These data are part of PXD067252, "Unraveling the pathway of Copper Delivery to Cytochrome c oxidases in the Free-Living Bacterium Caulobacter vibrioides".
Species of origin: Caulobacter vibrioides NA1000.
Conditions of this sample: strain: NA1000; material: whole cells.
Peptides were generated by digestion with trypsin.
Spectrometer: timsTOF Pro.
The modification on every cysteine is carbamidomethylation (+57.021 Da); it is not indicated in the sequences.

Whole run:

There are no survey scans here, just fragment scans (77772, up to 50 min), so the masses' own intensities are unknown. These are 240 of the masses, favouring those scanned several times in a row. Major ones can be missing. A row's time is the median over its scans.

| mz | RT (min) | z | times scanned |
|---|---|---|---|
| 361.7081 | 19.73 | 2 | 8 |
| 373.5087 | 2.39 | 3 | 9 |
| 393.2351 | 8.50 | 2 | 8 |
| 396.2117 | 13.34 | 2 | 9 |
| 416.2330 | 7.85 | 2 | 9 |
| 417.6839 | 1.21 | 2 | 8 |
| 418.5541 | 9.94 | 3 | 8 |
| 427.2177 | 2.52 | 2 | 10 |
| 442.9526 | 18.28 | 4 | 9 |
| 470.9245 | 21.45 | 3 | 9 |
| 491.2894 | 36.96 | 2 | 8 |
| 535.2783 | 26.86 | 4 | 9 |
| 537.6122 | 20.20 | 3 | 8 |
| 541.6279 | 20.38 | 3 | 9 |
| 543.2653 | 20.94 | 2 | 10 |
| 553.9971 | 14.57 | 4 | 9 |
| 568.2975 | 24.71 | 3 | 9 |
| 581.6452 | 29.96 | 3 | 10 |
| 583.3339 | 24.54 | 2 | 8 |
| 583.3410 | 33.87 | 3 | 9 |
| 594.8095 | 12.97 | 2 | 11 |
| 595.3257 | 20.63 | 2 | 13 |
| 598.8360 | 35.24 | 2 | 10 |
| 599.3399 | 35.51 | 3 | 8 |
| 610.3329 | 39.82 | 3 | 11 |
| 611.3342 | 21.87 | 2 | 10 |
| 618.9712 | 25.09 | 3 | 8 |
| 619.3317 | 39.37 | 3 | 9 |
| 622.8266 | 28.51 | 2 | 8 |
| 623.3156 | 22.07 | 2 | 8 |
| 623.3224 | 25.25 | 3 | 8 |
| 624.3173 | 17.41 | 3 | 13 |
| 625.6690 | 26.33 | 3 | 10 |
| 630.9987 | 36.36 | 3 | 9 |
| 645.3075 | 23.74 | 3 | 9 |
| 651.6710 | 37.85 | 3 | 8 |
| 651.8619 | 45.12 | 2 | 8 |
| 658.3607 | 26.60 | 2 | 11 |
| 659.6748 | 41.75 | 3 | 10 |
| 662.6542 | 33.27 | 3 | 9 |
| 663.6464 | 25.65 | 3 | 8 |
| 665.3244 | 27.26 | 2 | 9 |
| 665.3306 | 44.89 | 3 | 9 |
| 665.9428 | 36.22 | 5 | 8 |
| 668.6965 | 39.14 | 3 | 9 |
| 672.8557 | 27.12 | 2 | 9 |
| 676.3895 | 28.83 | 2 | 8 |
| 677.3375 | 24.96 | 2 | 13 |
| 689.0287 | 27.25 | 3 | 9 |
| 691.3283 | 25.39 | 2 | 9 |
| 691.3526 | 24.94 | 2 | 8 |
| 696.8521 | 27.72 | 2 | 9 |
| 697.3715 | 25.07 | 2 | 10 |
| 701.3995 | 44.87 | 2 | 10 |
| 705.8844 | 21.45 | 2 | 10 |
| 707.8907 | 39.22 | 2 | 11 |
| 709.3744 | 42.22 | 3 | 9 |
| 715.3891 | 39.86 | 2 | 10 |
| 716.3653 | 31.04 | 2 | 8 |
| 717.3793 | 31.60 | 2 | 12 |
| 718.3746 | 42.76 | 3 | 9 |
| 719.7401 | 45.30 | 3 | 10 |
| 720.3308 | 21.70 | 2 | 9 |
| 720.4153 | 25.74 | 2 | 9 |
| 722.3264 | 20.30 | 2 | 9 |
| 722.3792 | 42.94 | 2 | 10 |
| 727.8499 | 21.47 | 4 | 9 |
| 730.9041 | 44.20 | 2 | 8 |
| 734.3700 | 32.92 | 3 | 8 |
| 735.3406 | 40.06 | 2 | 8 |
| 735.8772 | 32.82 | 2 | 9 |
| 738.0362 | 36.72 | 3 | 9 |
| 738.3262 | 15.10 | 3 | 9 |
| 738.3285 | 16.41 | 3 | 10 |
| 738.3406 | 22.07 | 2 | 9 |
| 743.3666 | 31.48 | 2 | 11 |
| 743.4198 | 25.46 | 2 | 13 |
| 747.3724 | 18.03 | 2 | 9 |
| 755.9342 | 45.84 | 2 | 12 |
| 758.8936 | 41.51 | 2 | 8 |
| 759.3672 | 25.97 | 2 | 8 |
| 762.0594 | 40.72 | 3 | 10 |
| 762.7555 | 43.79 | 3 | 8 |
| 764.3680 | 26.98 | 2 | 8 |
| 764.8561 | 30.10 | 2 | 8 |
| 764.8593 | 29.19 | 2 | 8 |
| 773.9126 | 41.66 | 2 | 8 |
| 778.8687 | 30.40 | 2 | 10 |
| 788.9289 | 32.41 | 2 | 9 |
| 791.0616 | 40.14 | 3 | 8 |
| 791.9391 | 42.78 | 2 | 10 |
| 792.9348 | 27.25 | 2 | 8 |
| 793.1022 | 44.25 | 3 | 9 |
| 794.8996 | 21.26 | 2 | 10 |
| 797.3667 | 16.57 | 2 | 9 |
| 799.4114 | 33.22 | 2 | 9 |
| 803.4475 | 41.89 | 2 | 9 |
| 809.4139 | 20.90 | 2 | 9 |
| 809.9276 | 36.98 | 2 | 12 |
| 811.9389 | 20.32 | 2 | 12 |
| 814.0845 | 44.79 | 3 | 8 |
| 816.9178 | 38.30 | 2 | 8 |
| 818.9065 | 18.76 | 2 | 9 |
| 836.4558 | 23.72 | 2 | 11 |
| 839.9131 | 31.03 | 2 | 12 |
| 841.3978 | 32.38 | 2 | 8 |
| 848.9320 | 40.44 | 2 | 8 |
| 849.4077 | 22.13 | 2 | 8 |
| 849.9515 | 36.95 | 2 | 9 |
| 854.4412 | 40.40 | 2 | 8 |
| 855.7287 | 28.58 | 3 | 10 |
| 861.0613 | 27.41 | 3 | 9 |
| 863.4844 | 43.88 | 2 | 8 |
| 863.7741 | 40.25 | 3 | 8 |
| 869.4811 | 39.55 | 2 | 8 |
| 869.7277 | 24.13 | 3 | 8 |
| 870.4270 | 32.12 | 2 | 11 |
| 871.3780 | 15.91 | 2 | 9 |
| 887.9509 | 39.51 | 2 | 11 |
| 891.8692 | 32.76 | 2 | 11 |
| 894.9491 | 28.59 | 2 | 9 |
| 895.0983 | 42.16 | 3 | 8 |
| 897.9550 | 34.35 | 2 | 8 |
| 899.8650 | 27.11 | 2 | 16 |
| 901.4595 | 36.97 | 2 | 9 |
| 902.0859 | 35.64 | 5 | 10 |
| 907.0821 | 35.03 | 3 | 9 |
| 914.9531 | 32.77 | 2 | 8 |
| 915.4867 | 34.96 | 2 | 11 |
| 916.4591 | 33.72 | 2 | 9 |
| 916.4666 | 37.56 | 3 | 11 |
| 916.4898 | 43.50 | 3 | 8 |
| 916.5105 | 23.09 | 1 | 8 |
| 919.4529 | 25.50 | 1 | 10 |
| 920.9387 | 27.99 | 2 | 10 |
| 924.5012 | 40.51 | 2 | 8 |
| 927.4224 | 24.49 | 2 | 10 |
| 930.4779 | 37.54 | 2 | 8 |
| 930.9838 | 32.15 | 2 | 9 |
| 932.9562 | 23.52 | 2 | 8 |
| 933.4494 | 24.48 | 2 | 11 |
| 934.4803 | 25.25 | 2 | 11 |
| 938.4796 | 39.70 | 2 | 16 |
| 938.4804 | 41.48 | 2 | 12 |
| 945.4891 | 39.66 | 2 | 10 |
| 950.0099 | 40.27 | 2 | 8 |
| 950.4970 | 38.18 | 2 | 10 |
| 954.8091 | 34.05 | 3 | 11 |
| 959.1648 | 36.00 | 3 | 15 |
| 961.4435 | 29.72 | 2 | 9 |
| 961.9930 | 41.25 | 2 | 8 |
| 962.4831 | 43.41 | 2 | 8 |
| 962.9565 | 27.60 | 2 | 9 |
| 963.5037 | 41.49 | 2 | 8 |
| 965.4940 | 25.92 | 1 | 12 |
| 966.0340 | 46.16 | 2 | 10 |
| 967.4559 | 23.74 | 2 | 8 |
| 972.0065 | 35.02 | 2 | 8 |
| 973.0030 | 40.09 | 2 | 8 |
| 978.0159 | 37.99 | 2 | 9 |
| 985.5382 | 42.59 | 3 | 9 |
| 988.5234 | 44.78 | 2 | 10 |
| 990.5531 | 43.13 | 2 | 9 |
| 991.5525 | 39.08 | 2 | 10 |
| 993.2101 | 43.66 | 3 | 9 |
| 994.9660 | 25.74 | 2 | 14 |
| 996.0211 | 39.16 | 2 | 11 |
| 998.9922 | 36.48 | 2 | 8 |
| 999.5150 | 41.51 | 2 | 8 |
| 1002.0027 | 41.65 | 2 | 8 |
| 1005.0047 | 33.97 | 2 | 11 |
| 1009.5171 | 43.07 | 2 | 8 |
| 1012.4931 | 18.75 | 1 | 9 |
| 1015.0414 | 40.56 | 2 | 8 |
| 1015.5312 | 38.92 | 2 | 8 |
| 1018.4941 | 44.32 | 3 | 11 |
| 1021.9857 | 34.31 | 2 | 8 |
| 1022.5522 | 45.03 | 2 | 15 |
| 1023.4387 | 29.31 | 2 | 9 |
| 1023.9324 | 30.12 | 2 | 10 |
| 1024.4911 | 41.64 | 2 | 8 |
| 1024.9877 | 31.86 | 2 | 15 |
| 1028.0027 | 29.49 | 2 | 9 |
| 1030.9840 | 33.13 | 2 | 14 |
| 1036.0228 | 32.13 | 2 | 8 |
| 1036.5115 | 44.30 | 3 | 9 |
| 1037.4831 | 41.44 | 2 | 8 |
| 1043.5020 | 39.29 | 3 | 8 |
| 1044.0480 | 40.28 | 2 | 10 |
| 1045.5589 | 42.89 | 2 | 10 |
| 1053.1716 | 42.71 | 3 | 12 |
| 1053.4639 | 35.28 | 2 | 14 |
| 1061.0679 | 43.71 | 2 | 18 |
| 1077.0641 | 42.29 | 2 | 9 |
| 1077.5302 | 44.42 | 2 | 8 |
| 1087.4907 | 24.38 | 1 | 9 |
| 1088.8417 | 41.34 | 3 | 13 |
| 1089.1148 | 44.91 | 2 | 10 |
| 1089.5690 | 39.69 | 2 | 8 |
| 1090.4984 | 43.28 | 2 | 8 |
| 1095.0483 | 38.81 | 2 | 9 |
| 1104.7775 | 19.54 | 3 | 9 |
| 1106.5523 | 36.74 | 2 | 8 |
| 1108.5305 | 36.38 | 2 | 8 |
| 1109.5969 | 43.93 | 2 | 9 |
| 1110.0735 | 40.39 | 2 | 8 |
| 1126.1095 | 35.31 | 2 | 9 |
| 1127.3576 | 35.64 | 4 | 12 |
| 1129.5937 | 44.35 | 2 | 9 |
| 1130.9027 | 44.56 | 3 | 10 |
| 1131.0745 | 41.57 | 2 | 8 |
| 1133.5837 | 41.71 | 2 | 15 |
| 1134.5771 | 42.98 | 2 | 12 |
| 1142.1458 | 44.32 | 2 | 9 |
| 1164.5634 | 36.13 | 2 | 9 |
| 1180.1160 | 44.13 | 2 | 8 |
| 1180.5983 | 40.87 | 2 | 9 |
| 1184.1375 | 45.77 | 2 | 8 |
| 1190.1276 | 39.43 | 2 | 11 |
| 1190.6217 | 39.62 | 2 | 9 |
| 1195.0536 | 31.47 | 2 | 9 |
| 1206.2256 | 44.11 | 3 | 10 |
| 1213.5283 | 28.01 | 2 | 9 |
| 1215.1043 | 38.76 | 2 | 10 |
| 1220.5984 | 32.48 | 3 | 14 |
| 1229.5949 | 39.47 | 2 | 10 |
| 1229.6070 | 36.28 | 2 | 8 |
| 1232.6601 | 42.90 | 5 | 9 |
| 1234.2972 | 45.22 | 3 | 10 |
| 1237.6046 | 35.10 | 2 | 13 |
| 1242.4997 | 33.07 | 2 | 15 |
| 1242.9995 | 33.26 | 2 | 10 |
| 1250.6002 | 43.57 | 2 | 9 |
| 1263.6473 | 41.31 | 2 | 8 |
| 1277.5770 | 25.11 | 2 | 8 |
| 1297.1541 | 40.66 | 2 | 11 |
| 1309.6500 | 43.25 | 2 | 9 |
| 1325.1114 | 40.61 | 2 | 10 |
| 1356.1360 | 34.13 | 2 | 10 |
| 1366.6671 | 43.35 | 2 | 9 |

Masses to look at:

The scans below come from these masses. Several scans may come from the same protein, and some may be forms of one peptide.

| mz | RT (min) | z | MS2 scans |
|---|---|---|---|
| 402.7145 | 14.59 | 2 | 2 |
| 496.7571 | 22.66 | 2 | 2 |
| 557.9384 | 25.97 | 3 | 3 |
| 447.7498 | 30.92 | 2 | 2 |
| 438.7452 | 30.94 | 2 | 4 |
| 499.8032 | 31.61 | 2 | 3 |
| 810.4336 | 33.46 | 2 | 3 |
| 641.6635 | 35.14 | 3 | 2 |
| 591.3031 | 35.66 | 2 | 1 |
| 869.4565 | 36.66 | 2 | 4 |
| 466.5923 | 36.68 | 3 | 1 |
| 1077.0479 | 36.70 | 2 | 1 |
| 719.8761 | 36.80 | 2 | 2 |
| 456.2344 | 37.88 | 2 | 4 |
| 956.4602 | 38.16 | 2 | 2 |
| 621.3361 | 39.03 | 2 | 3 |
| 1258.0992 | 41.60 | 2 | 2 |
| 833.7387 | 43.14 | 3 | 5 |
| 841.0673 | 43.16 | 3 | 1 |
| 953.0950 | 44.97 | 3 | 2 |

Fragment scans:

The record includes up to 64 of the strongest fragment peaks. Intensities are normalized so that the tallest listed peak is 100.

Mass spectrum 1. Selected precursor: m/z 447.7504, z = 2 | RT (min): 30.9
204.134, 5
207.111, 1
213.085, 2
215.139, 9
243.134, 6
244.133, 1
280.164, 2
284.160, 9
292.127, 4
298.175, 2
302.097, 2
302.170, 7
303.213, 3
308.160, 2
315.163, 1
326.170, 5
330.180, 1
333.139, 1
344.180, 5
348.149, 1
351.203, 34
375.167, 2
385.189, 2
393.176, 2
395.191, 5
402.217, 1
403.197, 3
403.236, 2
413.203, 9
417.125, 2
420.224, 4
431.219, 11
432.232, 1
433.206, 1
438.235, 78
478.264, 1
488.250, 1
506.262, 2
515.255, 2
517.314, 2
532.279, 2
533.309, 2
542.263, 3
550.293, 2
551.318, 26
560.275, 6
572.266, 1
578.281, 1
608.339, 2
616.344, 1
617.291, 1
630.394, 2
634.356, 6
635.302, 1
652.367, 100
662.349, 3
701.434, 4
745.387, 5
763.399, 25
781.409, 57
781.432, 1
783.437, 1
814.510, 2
What each peak is:
204.134,y(2)
351.203,y(3)
438.235,y(4)
551.318,y(5)
652.367,y(6)
781.409,y(7)
243.134,b(2)
344.180,b(3)
420.224,y(4)-H2O
533.309,y(5)-H2O
634.356,y(6)-H2O
763.399,y(7)-H2O
326.170,b(3)-H2O
215.139,a(2)
284.160,int. TIS-H2O
292.127,int. SFG
302.170,int. TIS
Call: IETISFGK
Chance of being right: 99%
From: Peptidoglycan-associated lipoprotein (pal, A0A0H3CC28)

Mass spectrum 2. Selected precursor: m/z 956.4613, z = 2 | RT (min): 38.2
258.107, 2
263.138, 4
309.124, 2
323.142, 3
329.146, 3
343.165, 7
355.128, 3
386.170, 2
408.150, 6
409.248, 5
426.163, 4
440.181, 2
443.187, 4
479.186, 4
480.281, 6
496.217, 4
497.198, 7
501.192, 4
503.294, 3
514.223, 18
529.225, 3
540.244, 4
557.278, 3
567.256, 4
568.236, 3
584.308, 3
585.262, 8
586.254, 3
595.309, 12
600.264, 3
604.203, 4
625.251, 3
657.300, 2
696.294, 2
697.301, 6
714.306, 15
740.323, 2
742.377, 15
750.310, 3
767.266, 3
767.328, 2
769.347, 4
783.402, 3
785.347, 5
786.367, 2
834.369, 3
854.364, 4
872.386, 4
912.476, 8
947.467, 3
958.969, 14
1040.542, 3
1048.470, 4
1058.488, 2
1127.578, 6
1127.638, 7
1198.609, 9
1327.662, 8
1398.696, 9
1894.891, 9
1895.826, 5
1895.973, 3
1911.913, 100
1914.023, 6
What each peak is:
409.248,y(3)
480.281,y(4)
595.309,y(5)
742.377,y(6)
912.476,y(8)
1040.542,y(9)
1127.578,y(10)
1198.609,y(11)
1327.662,y(12)
1398.696,y(13)
443.187,b(5)
514.223,b(6)
585.262,b(7)
714.306,b(8)
785.347,b(9)
872.386,b(10)
355.128,b(4)-NH3
426.163,b(5)-NH3
496.217,b(6)-H2O
497.198,b(6)-NH3
567.256,b(7)-H2O
568.236,b(7)-NH3
696.294,b(8)-H2O
767.328,b(9)-H2O
854.364,b(10)-H2O
947.467,precursor-H2O++
1911.913,precursor
258.107,int. GEA
263.138,int. YV
329.146,int. GEAA
386.170,int. QGEA
Call: GQGEAAAEASQAVFDAYVK
Chance of being right: 98%
From: Ubiquinol-cytochrome C reductase chaperone (CCNA_01429, A0A0H3C9C4)

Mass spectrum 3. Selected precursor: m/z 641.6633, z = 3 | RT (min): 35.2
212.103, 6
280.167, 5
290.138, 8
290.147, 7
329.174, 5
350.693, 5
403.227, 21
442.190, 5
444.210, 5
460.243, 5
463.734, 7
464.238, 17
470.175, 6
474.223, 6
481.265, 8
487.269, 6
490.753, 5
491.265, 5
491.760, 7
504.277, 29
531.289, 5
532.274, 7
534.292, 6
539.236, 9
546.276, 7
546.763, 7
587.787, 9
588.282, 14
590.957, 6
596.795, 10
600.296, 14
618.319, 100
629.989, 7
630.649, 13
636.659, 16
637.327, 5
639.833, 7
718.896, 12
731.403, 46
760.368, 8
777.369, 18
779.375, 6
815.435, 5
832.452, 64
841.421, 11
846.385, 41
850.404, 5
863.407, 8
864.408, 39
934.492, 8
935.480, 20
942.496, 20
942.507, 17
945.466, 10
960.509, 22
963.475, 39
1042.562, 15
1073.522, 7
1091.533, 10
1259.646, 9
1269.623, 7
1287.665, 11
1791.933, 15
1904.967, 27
What each peak is:
290.147,y(2)
403.227,y(3)
504.277,y(4)
618.319,y(5)
731.403,y(6)
832.452,y(7)
960.509,y(8)
1791.933,y(16)
470.175,b(4)
777.369,b(7)
864.408,b(8)
963.475,b(9)
1091.533,b(10)
546.276,b(10)++
596.795,b(11)++
815.435,y(7)-NH3
942.496,y(8)-H2O
1042.562,y(9)-NH3
718.896,y(13)-NH3++
846.385,b(8)-H2O
945.466,b(9)-H2O
1073.522,b(10)-H2O
587.787,b(11)-H2O++
588.282,b(11)-NH3++
1287.665,b(12)-H2O
935.480,a(9)
444.210,int. NTLD
Call: MNSHPPLSVQTLNTLDR
Chance of being right: 99%
From: 2-oxo-4-hydroxy-4-carboxy-5-ureidoimidazoline decarboxylase (CCNA_02689, A0A0H3CCU1)

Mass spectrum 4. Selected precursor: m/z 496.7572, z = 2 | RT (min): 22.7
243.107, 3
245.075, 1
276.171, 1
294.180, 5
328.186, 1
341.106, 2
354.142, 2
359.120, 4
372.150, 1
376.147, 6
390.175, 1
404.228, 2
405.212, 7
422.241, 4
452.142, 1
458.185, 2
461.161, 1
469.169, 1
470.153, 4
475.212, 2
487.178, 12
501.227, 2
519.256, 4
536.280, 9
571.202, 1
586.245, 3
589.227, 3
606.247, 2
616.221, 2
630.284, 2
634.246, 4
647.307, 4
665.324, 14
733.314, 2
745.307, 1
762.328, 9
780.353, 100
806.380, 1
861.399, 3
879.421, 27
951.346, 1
What each peak is:
294.180,y(2)
422.241,y(3)
536.280,y(4)
665.324,y(5)
780.353,y(6)
879.421,y(7)
328.186,b(3)
276.171,y(2)-H2O
404.228,y(3)-H2O
405.212,y(3)-NH3
519.256,y(4)-NH3
243.107,int. NQ
245.075,int. DE
341.106,int. DEN-H2O
354.142,int. ENQ-H2O
359.120,int. DEN
372.150,int. ENQ
390.175,int. NQF
458.185,int. VDEN
487.178,int. DENQ
Call: LVDENQFK
Chance of being right: 99%
From: Aspartate--tRNA(Asp/Asn) ligase (aspS, Q9A734)

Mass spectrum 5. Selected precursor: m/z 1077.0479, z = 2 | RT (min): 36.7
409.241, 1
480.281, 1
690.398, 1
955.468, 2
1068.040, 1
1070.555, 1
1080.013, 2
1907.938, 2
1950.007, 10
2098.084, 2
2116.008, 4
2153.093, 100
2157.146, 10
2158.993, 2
Against scan 2, this peptide measures about 241.17 Da heavier. The peaks in common include that scan's y(3) and y(4). Shifted by that mass: that scan's b(8) to 955.468 (b(10) here).
What each peak is:
409.241,y(3)
480.281,y(4)
955.468,b(10)
1907.938,b(19)
1068.040,precursor-H2O++
2153.093,precursor
Call: LKGQGEAAAEASQAVFDAYVK
Chance of being right: 60%
From: Ubiquinol-cytochrome C reductase chaperone (CCNA_01429, A0A0H3C9C4), if the peptide is right

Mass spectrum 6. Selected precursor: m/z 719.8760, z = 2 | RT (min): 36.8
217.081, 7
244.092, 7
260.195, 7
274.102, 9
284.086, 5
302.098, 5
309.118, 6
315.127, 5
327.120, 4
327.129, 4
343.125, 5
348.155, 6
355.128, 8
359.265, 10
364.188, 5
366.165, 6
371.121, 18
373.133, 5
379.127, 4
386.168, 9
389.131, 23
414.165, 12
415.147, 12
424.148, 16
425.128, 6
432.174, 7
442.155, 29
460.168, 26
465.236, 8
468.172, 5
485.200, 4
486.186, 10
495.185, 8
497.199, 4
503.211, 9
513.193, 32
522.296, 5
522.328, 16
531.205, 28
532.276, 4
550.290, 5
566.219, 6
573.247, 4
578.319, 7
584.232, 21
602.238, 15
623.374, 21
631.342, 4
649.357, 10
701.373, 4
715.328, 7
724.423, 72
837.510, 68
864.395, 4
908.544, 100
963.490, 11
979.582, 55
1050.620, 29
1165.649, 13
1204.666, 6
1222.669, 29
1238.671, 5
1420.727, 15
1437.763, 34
What each peak is:
260.195,y(2)
359.265,y(3)
522.328,y(4)
623.374,y(5)
724.423,y(6)
837.510,y(7)
908.544,y(8)
979.582,y(9)
1050.620,y(10)
1165.649,y(11)
1222.669,y(12)
217.081,b(2)
274.102,b(3)
389.131,b(4)
460.168,b(5)
531.205,b(6)
602.238,b(7)
715.328,b(8)
1204.666,y(12)-H2O
371.121,b(4)-H2O
442.155,b(5)-H2O
513.193,b(6)-H2O
584.232,b(7)-H2O
432.174,a(5)
503.211,a(6)
244.092,int. GDA
284.086,int. EGD-H2O
302.098,int. EGD
348.155,int. TTY-H2O
364.188,int. TYV
366.165,int. TTY
373.133,int. EGDA
465.236,int. TTYV
Call: SEGDAAALTTYVIK
Chance of being right: 99%
From: Ubiquinol-cytochrome C reductase chaperone (CCNA_01429, A0A0H3C9C4)

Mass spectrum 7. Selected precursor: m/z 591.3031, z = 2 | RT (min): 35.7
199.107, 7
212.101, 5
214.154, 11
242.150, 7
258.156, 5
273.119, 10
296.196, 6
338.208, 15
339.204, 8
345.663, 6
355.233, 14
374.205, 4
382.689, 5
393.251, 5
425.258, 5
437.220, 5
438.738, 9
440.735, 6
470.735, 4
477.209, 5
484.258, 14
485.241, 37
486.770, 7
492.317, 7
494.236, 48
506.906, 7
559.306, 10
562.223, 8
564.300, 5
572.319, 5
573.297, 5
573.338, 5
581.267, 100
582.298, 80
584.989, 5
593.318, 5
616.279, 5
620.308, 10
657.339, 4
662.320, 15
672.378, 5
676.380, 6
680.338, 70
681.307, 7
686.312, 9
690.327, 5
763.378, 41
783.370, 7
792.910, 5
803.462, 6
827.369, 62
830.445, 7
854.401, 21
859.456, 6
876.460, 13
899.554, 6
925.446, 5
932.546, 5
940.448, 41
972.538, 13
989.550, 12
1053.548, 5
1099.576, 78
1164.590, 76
What each peak is:
437.220,y(3)
494.236,y(4)
581.267,y(5)
680.338,y(6)
827.369,y(7)
940.448,y(8)
470.735,y(8)++
1053.548,y(9)
242.150,b(2)
355.233,b(3)
273.119,y(2)-NH3
477.209,y(4)-NH3
662.320,y(6)-H2O
763.378,y(7)-CH4SO
876.460,y(8)-CH4SO
989.550,y(9)-CH4SO
338.208,b(3)-NH3
484.258,b(4)-H2O
485.241,b(4)-NH3
214.154,a(2)
559.306,precursor-CH4SO++
582.298,precursor-H2O++
Call: QLLM(+15.99)VSGFDR
Chance of being right: 99%
From: Aspartate--tRNA(Asp/Asn) ligase (aspS, Q9A734)

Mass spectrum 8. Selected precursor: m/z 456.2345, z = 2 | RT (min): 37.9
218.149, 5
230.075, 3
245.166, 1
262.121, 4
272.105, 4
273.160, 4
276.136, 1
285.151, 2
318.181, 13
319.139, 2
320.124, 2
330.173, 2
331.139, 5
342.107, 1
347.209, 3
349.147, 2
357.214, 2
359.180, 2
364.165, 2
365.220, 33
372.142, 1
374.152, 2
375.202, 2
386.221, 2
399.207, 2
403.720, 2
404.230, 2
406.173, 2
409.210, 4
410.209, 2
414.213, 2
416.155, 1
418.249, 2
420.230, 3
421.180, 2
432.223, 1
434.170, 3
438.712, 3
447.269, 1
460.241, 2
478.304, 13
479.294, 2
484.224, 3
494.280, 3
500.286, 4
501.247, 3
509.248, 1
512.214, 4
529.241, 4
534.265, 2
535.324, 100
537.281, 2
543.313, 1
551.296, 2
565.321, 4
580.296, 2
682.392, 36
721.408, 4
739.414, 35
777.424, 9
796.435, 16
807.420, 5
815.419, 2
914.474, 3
What each peak is:
218.149,y(2)
365.220,y(3)
478.304,y(4)
535.324,y(5)
682.392,y(6)
739.414,y(7)
796.435,y(8)
230.075,b(3)
434.170,b(5)
347.209,y(3)-H2O
416.155,b(5)-H2O
529.241,b(6)-H2O
406.173,a(5)
262.121,int. GGF
318.181,int. FGL
319.139,int. GGFG
375.202,int. GFGL
Call: DGGFGLFAK
Chance of being right: 99%
From: Aspartate--tRNA(Asp/Asn) ligase (aspS, Q9A734)

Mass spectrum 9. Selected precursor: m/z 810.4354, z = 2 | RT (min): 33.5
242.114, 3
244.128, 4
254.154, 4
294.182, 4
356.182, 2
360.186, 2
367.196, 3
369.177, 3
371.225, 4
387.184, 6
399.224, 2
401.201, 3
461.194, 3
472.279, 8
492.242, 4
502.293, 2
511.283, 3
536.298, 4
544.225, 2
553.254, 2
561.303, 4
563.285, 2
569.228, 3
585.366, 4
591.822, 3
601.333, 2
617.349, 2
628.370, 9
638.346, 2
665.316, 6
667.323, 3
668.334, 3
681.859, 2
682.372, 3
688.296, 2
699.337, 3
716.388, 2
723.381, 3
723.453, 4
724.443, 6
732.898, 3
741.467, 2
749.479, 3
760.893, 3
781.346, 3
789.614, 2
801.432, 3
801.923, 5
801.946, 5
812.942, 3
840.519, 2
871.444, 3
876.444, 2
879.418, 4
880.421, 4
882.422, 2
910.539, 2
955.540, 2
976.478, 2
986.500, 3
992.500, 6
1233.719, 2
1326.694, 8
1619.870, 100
Compared with scan 4, this peptide measures about 627.36 Da heavier. Shared peaks include scan 4's y(2), y(5) and y(7). Moved by the same mass: that scan's b(3) to 955.540 (b(9) here).
What each peak is:
294.182,y(2)
665.316,y(5)
879.418,y(7)
992.500,y(8)
617.349,y(10)++
681.859,y(11)++
760.893,y(13)++
387.184,b(4)
628.370,b(6)
371.225,b(7)++
840.519,b(8)
955.540,b(9)
1326.694,b(12)
723.381,y(12)-H2O++
369.177,b(4)-H2O
723.453,b(7)-H2O
801.432,precursor-H2O++
801.923,precursor-NH3++
401.201,int. GTEL
880.421,y(7) iso1
Call: VGTELKLVDENQFK
Chance of being right: 99%
From: Aspartate--tRNA(Asp/Asn) ligase (aspS, Q9A734)

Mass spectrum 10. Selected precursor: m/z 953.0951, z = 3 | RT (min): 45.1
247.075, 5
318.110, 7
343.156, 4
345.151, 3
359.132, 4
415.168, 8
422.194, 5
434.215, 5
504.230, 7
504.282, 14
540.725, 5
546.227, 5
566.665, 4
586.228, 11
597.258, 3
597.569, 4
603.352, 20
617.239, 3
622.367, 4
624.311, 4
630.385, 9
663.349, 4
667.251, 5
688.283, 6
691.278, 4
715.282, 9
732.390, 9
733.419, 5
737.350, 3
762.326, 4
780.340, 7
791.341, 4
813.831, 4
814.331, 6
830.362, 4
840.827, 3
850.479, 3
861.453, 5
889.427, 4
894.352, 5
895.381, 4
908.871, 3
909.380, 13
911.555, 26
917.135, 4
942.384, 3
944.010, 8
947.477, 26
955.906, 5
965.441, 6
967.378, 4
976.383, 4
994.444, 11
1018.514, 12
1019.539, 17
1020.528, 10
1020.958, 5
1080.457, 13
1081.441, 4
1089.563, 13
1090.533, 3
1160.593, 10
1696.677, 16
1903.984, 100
What each peak is: no assignments
Call: none found
Some peaks fit a peptide that may have been co-isolated: ISSSEEFEGNPMADMAAAASQEVELSR [z=3] - b(5) 504.230, y(6) 732.390, b(7) 780.340, b(8) 909.380, y(8) 947.477, y(9) 1018.514, y(11) 1160.593, b(16) 1696.677

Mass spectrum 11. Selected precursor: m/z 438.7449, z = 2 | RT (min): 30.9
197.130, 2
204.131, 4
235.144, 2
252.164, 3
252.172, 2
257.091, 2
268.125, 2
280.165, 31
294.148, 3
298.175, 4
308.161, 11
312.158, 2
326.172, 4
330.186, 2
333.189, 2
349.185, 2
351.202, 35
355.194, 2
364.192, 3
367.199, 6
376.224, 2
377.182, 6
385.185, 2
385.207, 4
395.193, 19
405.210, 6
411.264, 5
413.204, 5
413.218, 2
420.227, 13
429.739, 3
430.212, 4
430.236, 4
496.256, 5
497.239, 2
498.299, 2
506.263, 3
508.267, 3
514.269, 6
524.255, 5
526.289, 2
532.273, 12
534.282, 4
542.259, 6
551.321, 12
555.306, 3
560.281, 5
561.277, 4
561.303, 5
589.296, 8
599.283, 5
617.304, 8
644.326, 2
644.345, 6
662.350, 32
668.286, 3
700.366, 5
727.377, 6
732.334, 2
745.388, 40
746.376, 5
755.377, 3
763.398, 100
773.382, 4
Compared with scan 1, this peptide measures about 18.01 Da lighter. The peaks in common include scan 1's y(2), y(3) and y(5). Moved by the same mass: scan 1's b(3) to 326.172, y(7) to 763.398.
What each peak is:
204.131,y(2)
351.202,y(3)
551.321,y(5)
763.398,y(7)
326.172,b(3)
526.289,b(5)
420.227,y(4)-H2O
745.388,y(7)-H2O
746.376,y(7)-NH3
308.161,b(3)-H2O
298.175,a(3)
429.739,precursor-H2O++
430.236,precursor-NH3++
197.130,int. T(-18.01)I
413.204,int. ET(-18.01)IS
Call: IET(-18.01)ISFGK
Chance of being right: 55%
Other contenders: IE(-18.01)TISFGK [20%]; ITE(-18.01)ISFGK [10%]
From: Peptidoglycan-associated lipoprotein (pal, A0A0H3CC28), if the peptide is right

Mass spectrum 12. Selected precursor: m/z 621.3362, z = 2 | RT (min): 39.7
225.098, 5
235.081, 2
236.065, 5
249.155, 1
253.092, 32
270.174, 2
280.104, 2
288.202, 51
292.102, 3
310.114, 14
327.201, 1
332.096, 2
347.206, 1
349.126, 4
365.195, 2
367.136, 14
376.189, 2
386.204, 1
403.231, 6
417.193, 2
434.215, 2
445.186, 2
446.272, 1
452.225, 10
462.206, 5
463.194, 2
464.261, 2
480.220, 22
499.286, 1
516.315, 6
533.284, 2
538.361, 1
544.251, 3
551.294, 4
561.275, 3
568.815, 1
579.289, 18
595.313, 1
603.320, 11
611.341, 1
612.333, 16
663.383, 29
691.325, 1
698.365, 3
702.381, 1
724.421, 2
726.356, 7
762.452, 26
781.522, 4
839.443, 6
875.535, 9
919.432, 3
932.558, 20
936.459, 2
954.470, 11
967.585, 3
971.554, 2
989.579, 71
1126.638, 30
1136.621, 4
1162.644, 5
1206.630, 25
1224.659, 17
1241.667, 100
What each peak is:
288.202,y(2)
403.231,y(3)
516.315,y(4)
663.383,y(5)
762.452,y(6)
875.535,y(7)
932.558,y(8)
989.579,y(9)
1126.638,y(10)
253.092,b(2)
310.114,b(3)
367.136,b(4)
480.220,b(5)
579.289,b(6)
726.356,b(7)
839.443,b(8)
954.470,b(9)
386.204,y(3)-NH3
499.286,y(4)-NH3
235.081,b(2)-H2O
292.102,b(3)-H2O
349.126,b(4)-H2O
462.206,b(5)-H2O
561.275,b(6)-H2O
936.459,b(9)-H2O
225.098,a(2)
452.225,a(5)
551.294,a(6)
698.365,a(7)
612.333,precursor-H2O++
1241.667,precursor
327.201,int. GGLV
365.195,int. HGGL
376.189,int. FID
Call: DHGGLVFIDLR
Chance of being right: 99%
From: Aspartate--tRNA(Asp/Asn) ligase (aspS, Q9A734)

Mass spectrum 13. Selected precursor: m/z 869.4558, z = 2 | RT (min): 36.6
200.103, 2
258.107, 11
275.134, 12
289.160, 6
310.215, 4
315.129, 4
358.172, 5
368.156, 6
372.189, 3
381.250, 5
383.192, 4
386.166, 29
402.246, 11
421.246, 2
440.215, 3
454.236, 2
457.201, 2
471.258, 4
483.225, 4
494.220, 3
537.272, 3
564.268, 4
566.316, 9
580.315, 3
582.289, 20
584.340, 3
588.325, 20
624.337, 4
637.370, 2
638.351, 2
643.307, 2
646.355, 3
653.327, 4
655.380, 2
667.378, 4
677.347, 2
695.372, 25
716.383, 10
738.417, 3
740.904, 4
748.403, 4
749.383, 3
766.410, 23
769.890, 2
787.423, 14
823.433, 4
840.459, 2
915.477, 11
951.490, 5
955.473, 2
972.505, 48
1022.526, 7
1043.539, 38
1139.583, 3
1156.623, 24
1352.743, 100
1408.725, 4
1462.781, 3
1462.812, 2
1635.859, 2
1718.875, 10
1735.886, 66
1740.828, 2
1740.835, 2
What each peak is:
289.160,y(2)
402.246,y(3)
588.325,y(4)
716.383,y(5)
787.423,y(6)
915.477,y(7)
972.505,y(8)
1043.539,y(9)
1156.623,y(10)
1352.743,y(12)
740.904,y(13)++
258.107,b(3)
386.166,b(4)
483.225,b(5)
582.289,b(6)
695.372,b(7)
766.410,b(8)
823.433,b(9)
951.490,b(10)
1022.526,b(11)
955.473,y(8)-NH3
368.156,b(4)-H2O
748.403,b(8)-H2O
749.383,b(8)-NH3
358.172,a(4)
667.378,a(7)
738.417,a(8)
200.103,int. AQ
310.215,int. PVL
315.129,int. DAQ
381.250,int. PVLA
Call: ADAQPVLAGQAQWLNR
Chance of being right: 99%
From: Peptidoglycan-associated lipoprotein (pal, A0A0H3CC28)

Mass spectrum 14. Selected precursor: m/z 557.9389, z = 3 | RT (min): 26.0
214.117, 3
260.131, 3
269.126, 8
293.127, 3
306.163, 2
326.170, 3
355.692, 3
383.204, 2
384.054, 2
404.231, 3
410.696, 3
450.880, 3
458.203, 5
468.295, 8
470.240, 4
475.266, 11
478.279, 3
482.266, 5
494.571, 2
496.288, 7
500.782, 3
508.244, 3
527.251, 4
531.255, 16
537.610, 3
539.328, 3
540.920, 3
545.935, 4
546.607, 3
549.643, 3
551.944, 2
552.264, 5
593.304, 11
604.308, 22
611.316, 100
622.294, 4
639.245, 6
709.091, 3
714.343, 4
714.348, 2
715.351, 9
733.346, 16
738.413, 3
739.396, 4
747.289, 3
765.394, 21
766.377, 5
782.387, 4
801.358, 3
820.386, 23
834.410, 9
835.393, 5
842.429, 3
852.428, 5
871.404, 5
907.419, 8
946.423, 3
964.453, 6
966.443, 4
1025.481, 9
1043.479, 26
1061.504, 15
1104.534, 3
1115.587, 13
What each peak is:
404.231,y(3)
475.266,y(4)
604.308,y(5)
733.346,y(6)
820.386,y(7)
410.696,y(7)++
907.419,y(8)
964.453,y(9)
1061.504,y(10)
531.255,y(10)++
383.204,b(3)
496.288,b(4)
611.316,b(5)
306.163,b(5)++
765.394,b(7)
852.428,b(8)
715.351,y(6)-H2O
946.423,y(9)-H2O
1043.479,y(10)-H2O
269.126,b(2)-NH3
478.279,b(4)-H2O
593.304,b(5)-H2O
834.410,b(8)-H2O
835.393,b(8)-NH3
468.295,a(4)
551.944,precursor-H2O+++
552.264,precursor-NH3+++
326.170,int. PID
458.203,int. EAWA
Call: ERPIDPGSSEEAWAK
Chance of being right: 99%
From: Peptidoglycan-associated lipoprotein (pal, A0A0H3CC28)

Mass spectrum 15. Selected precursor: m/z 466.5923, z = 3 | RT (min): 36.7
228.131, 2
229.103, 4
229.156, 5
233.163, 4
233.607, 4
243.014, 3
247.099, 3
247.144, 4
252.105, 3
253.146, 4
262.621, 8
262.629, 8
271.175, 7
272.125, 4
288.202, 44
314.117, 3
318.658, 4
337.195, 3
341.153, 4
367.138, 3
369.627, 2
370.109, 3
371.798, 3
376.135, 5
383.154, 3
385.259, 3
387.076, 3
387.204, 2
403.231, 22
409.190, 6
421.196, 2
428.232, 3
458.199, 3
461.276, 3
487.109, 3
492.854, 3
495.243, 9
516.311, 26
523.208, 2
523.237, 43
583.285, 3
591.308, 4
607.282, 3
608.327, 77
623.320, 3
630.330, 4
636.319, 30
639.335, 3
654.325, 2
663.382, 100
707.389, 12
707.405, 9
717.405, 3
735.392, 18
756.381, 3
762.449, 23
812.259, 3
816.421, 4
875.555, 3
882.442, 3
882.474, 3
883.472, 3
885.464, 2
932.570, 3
Compared with scan 12, the neutral mass is about 156.10 Da heavier. The peaks in common include scan 12's y(2), y(3), y(4), y(5), y(6) and y(8). Shifted by that mass: scan 12's b(2) to 409.190 (b(3) here), b(4) to 523.237 (b(5) here), b(5) to 636.319 (b(6) here), b(6) to 735.392 (b(7) here), b(7) to 882.442 (b(8) here).
What each peak is:
288.202,y(2)
403.231,y(3)
516.311,y(4)
663.382,y(5)
762.449,y(6)
932.570,y(8)
409.190,b(3)
233.607,b(4)++
523.237,b(5)
636.319,b(6)
735.392,b(7)
882.442,b(8)
271.175,y(2)-NH3
495.243,a(5)
608.327,a(6)
707.389,a(7)
247.144,int. VF
Call: RDHGGLVFIDLR
Chance of being right: 99%
From: Aspartate--tRNA(Asp/Asn) ligase (aspS, Q9A734)

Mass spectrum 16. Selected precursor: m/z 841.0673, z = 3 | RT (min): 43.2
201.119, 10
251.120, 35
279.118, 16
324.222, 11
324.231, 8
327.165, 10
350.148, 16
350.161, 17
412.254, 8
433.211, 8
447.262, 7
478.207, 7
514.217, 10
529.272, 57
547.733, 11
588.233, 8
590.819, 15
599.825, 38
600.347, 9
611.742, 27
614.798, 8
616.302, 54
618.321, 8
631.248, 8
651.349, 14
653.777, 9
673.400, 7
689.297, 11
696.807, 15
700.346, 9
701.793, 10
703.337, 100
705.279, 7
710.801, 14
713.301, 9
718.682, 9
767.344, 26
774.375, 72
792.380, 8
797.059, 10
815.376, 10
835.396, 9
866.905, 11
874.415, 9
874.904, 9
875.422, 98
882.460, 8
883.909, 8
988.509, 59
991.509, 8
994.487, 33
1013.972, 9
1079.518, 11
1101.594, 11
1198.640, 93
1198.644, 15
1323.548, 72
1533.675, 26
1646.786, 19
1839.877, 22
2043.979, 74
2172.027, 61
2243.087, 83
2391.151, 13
What each peak is:
529.272,y(5)
616.302,y(6)
703.337,y(7)
774.375,y(8)
875.422,y(9)
988.509,y(10)
1101.594,y(11)
1198.644,y(12)
599.825,y(12)++
1839.877,y(17)
2043.979,y(19)
2172.027,y(20)
2243.087,y(21)
279.118,b(2)
350.148,b(3)
478.207,b(4)
1323.548,b(11)
1533.675,b(13)
1646.786,b(14)
590.819,y(12)-H2O++
1013.972,y(19)-NH3++
251.120,a(2)
835.396,precursor-NH3+++
324.231,int. PIL
327.165,int. QTP
Call: MFAQGFNEFQTPILTASSPEGAR + a sodium ion in place of a proton (+21.982 Da) (site open)
Chance of being right: 90%
From: Aspartate--tRNA(Asp/Asn) ligase (aspS, Q9A734)

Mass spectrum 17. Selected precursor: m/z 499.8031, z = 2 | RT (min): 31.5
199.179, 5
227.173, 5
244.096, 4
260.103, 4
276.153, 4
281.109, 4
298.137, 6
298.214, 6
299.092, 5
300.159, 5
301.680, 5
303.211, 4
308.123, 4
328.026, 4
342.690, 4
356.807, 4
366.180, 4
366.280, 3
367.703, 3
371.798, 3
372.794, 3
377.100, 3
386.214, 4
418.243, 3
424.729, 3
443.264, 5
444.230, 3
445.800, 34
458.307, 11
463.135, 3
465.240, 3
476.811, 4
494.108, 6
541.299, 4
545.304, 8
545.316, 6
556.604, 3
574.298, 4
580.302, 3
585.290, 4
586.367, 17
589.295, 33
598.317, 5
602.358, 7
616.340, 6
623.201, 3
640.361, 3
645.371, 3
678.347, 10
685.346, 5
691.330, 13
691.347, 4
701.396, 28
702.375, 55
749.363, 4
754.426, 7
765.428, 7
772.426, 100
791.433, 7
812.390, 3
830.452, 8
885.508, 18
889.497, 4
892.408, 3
What each peak is:
458.307,y(4)
586.367,y(5)
701.396,y(6)
772.426,y(7)
885.508,y(8)
443.264,y(8)++
227.173,b(2)
298.214,b(3)
541.299,b(5)
640.361,b(6)
342.690,y(6)-NH3++
754.426,y(7)-H2O
199.179,a(2)
Call: LLADQVAIR
Chance of being right: 99%
From: Aspartate--tRNA(Asp/Asn) ligase (aspS, Q9A734)

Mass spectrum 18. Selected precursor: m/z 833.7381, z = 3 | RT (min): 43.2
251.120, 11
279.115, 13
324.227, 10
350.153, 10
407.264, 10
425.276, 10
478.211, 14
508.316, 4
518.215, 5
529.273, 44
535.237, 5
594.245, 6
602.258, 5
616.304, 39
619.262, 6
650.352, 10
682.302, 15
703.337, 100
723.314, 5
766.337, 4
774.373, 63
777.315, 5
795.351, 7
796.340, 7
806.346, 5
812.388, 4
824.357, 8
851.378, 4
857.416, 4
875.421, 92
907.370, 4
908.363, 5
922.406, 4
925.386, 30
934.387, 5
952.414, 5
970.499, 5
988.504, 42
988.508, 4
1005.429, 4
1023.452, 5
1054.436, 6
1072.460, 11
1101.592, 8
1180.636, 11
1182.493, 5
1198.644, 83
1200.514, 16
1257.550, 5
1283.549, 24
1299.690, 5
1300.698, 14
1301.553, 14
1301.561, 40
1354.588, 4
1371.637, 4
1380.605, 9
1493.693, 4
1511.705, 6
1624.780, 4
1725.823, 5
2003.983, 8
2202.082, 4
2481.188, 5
Against scan 16, this peptide measures about 21.99 Da lighter. The peaks in common include that scan's y(5), y(6), y(7), y(8), y(9), y(10), y(11) and y(12). Moved by the same mass: scan 16's b(11) to 1301.561, b(13) to 1511.705, b(14) to 1624.780.
What each peak is:
529.273,y(5)
616.304,y(6)
703.337,y(7)
774.373,y(8)
875.421,y(9)
988.504,y(10)
1101.592,y(11)
1198.644,y(12)
1299.690,y(13)
650.352,y(13)++
279.115,b(2)
350.153,b(3)
478.211,b(4)
535.237,b(5)
682.302,b(6)
796.340,b(7)
925.386,b(8)
1072.460,b(9)
1200.514,b(10)
1301.561,b(11)
1511.705,b(13)
1624.780,b(14)
1725.823,b(15)
857.416,y(9)-H2O
970.499,y(10)-H2O
1180.636,y(12)-H2O
2003.983,y(19)-H2O
907.370,b(8)-H2O
908.363,b(8)-NH3
1054.436,b(9)-H2O
1182.493,b(10)-H2O
1283.549,b(11)-H2O
1380.605,b(12)-H2O
1493.693,b(13)-H2O
251.120,a(2)
324.227,int. PIL
425.276,int. TPIL
Call: MFAQGFNEFQTPILTASSPEGAR
Chance of being right: 99%
From: Aspartate--tRNA(Asp/Asn) ligase (aspS, Q9A734)

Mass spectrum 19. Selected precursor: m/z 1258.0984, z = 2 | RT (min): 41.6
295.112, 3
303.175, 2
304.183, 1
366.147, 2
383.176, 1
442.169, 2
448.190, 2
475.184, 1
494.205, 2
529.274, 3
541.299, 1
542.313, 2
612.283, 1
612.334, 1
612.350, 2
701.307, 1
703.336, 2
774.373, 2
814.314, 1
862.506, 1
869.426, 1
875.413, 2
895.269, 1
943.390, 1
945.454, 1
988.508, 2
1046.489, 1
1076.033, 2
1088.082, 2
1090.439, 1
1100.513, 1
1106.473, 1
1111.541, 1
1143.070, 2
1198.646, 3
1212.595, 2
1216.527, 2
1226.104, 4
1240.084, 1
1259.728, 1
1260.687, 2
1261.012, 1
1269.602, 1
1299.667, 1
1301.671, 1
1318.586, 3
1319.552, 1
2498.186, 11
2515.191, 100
Against scan 18, the neutral mass is about 15.99 Da heavier. Shared peaks include scan 18's y(5), y(7), y(8), y(9), y(10), y(12) and y(13). Shifted by that mass: scan 18's b(2) to 295.112, b(3) to 366.147, b(4) to 494.205, b(10) to 1216.527.
What each peak is:
303.175,y(3)
529.274,y(5)
703.336,y(7)
774.373,y(8)
875.413,y(9)
988.508,y(10)
1198.646,y(12)
1299.667,y(13)
295.112,b(2)
366.147,b(3)
494.205,b(4)
1216.527,b(10)
1226.104,precursor-CH4SO++
2515.191,precursor
Call: M(+15.99)FAQGFNEFQTPILTASSPEGAR
Chance of being right: 90%
From: Aspartate--tRNA(Asp/Asn) ligase (aspS, Q9A734)

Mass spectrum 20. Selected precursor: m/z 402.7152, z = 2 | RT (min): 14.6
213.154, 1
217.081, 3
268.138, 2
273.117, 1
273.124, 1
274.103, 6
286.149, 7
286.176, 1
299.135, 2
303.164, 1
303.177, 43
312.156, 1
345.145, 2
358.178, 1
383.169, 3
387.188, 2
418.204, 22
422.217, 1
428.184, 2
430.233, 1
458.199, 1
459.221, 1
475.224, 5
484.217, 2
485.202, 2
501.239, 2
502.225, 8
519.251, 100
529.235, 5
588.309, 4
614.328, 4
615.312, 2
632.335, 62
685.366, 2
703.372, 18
What each peak is:
303.177,y(3)
418.204,y(4)
519.251,y(5)
632.335,y(6)
703.372,y(7)
286.176,b(3)
286.149,y(3)-NH3
501.239,y(5)-H2O
502.225,y(5)-NH3
614.328,y(6)-H2O
615.312,y(6)-NH3
685.366,y(7)-H2O
217.081,int. TD
274.103,int. TDG
387.188,int. ITDG
Call: TAITDGAR
Chance of being right: 99%
From: Peptidoglycan-associated lipoprotein (pal, A0A0H3CC28)

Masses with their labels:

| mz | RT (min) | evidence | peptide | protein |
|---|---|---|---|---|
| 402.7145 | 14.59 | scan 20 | TAITDGAR | pal |
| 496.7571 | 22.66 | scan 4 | LVDENQFK | aspS |
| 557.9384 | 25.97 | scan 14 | ERPIDPGSSEEAWAK | pal |
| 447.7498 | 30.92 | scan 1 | IETISFGK | pal |
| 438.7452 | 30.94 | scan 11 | IET(-18.01)ISFGK (uncertain) | pal, if the peptide is right |
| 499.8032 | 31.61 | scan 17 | LLADQVAIR | aspS |
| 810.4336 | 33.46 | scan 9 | VGTELKLVDENQFK | aspS |
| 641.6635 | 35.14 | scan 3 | MNSHPPLSVQTLNTLDR | 2-oxo-4-hydroxy-4-carboxy-5-ureidoimidazoline decarboxylase (A0A0H3CCU1) |
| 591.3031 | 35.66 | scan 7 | QLLM(+15.99)VSGFDR | aspS |
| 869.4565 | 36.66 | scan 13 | ADAQPVLAGQAQWLNR | pal |
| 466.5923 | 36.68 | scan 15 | RDHGGLVFIDLR | aspS |
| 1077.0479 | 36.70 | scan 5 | LKGQGEAAAEASQAVFDAYVK (uncertain) | Ubiquinol-cytochrome C reductase chaperone (A0A0H3C9C4), if the peptide is right |
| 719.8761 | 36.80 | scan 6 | SEGDAAALTTYVIK | Ubiquinol-cytochrome C reductase chaperone (A0A0H3C9C4) |
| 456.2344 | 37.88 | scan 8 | DGGFGLFAK | aspS |
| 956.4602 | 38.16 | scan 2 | GQGEAAAEASQAVFDAYVK | Ubiquinol-cytochrome C reductase chaperone (A0A0H3C9C4) |
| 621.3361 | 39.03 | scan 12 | DHGGLVFIDLR | aspS |
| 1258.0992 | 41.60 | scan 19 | M(+15.99)FAQGFNEFQTPILTASSPEGAR | aspS |
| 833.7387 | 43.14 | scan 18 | MFAQGFNEFQTPILTASSPEGAR | aspS |
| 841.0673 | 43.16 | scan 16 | MFAQGFNEFQTPILTASSPEGAR + a sodium ion in place of a proton (+21.982 Da) (site open) | aspS |
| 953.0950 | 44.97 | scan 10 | unassigned | - |

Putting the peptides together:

- Scans 1, 13, 14 and 20: 4 peptides of Peptidoglycan-associated lipoprotein (pal, A0A0H3CC28). These scans cover residues 92-107, 153-175 and 181-188 of its 188 residues. Scan 11 may belong here too.
- Scans 2 and 6: 2 peptides of Ubiquinol-cytochrome C reductase chaperone (CCNA_01429, A0A0H3C9C4). These scans cover residues 62-80 and 140-153 of its 176 residues. Scan 5 may belong here too.
- Scans 4, 7, 8, 9, 12, 15, 16, 17, 18 and 19: 8 peptides of Aspartate--tRNA(Asp/Asn) ligase (aspS, Q9A734). These scans cover residues 31-42, 156-178, 203-212, 325-333, 432-445 and 561-569 of its 609 residues.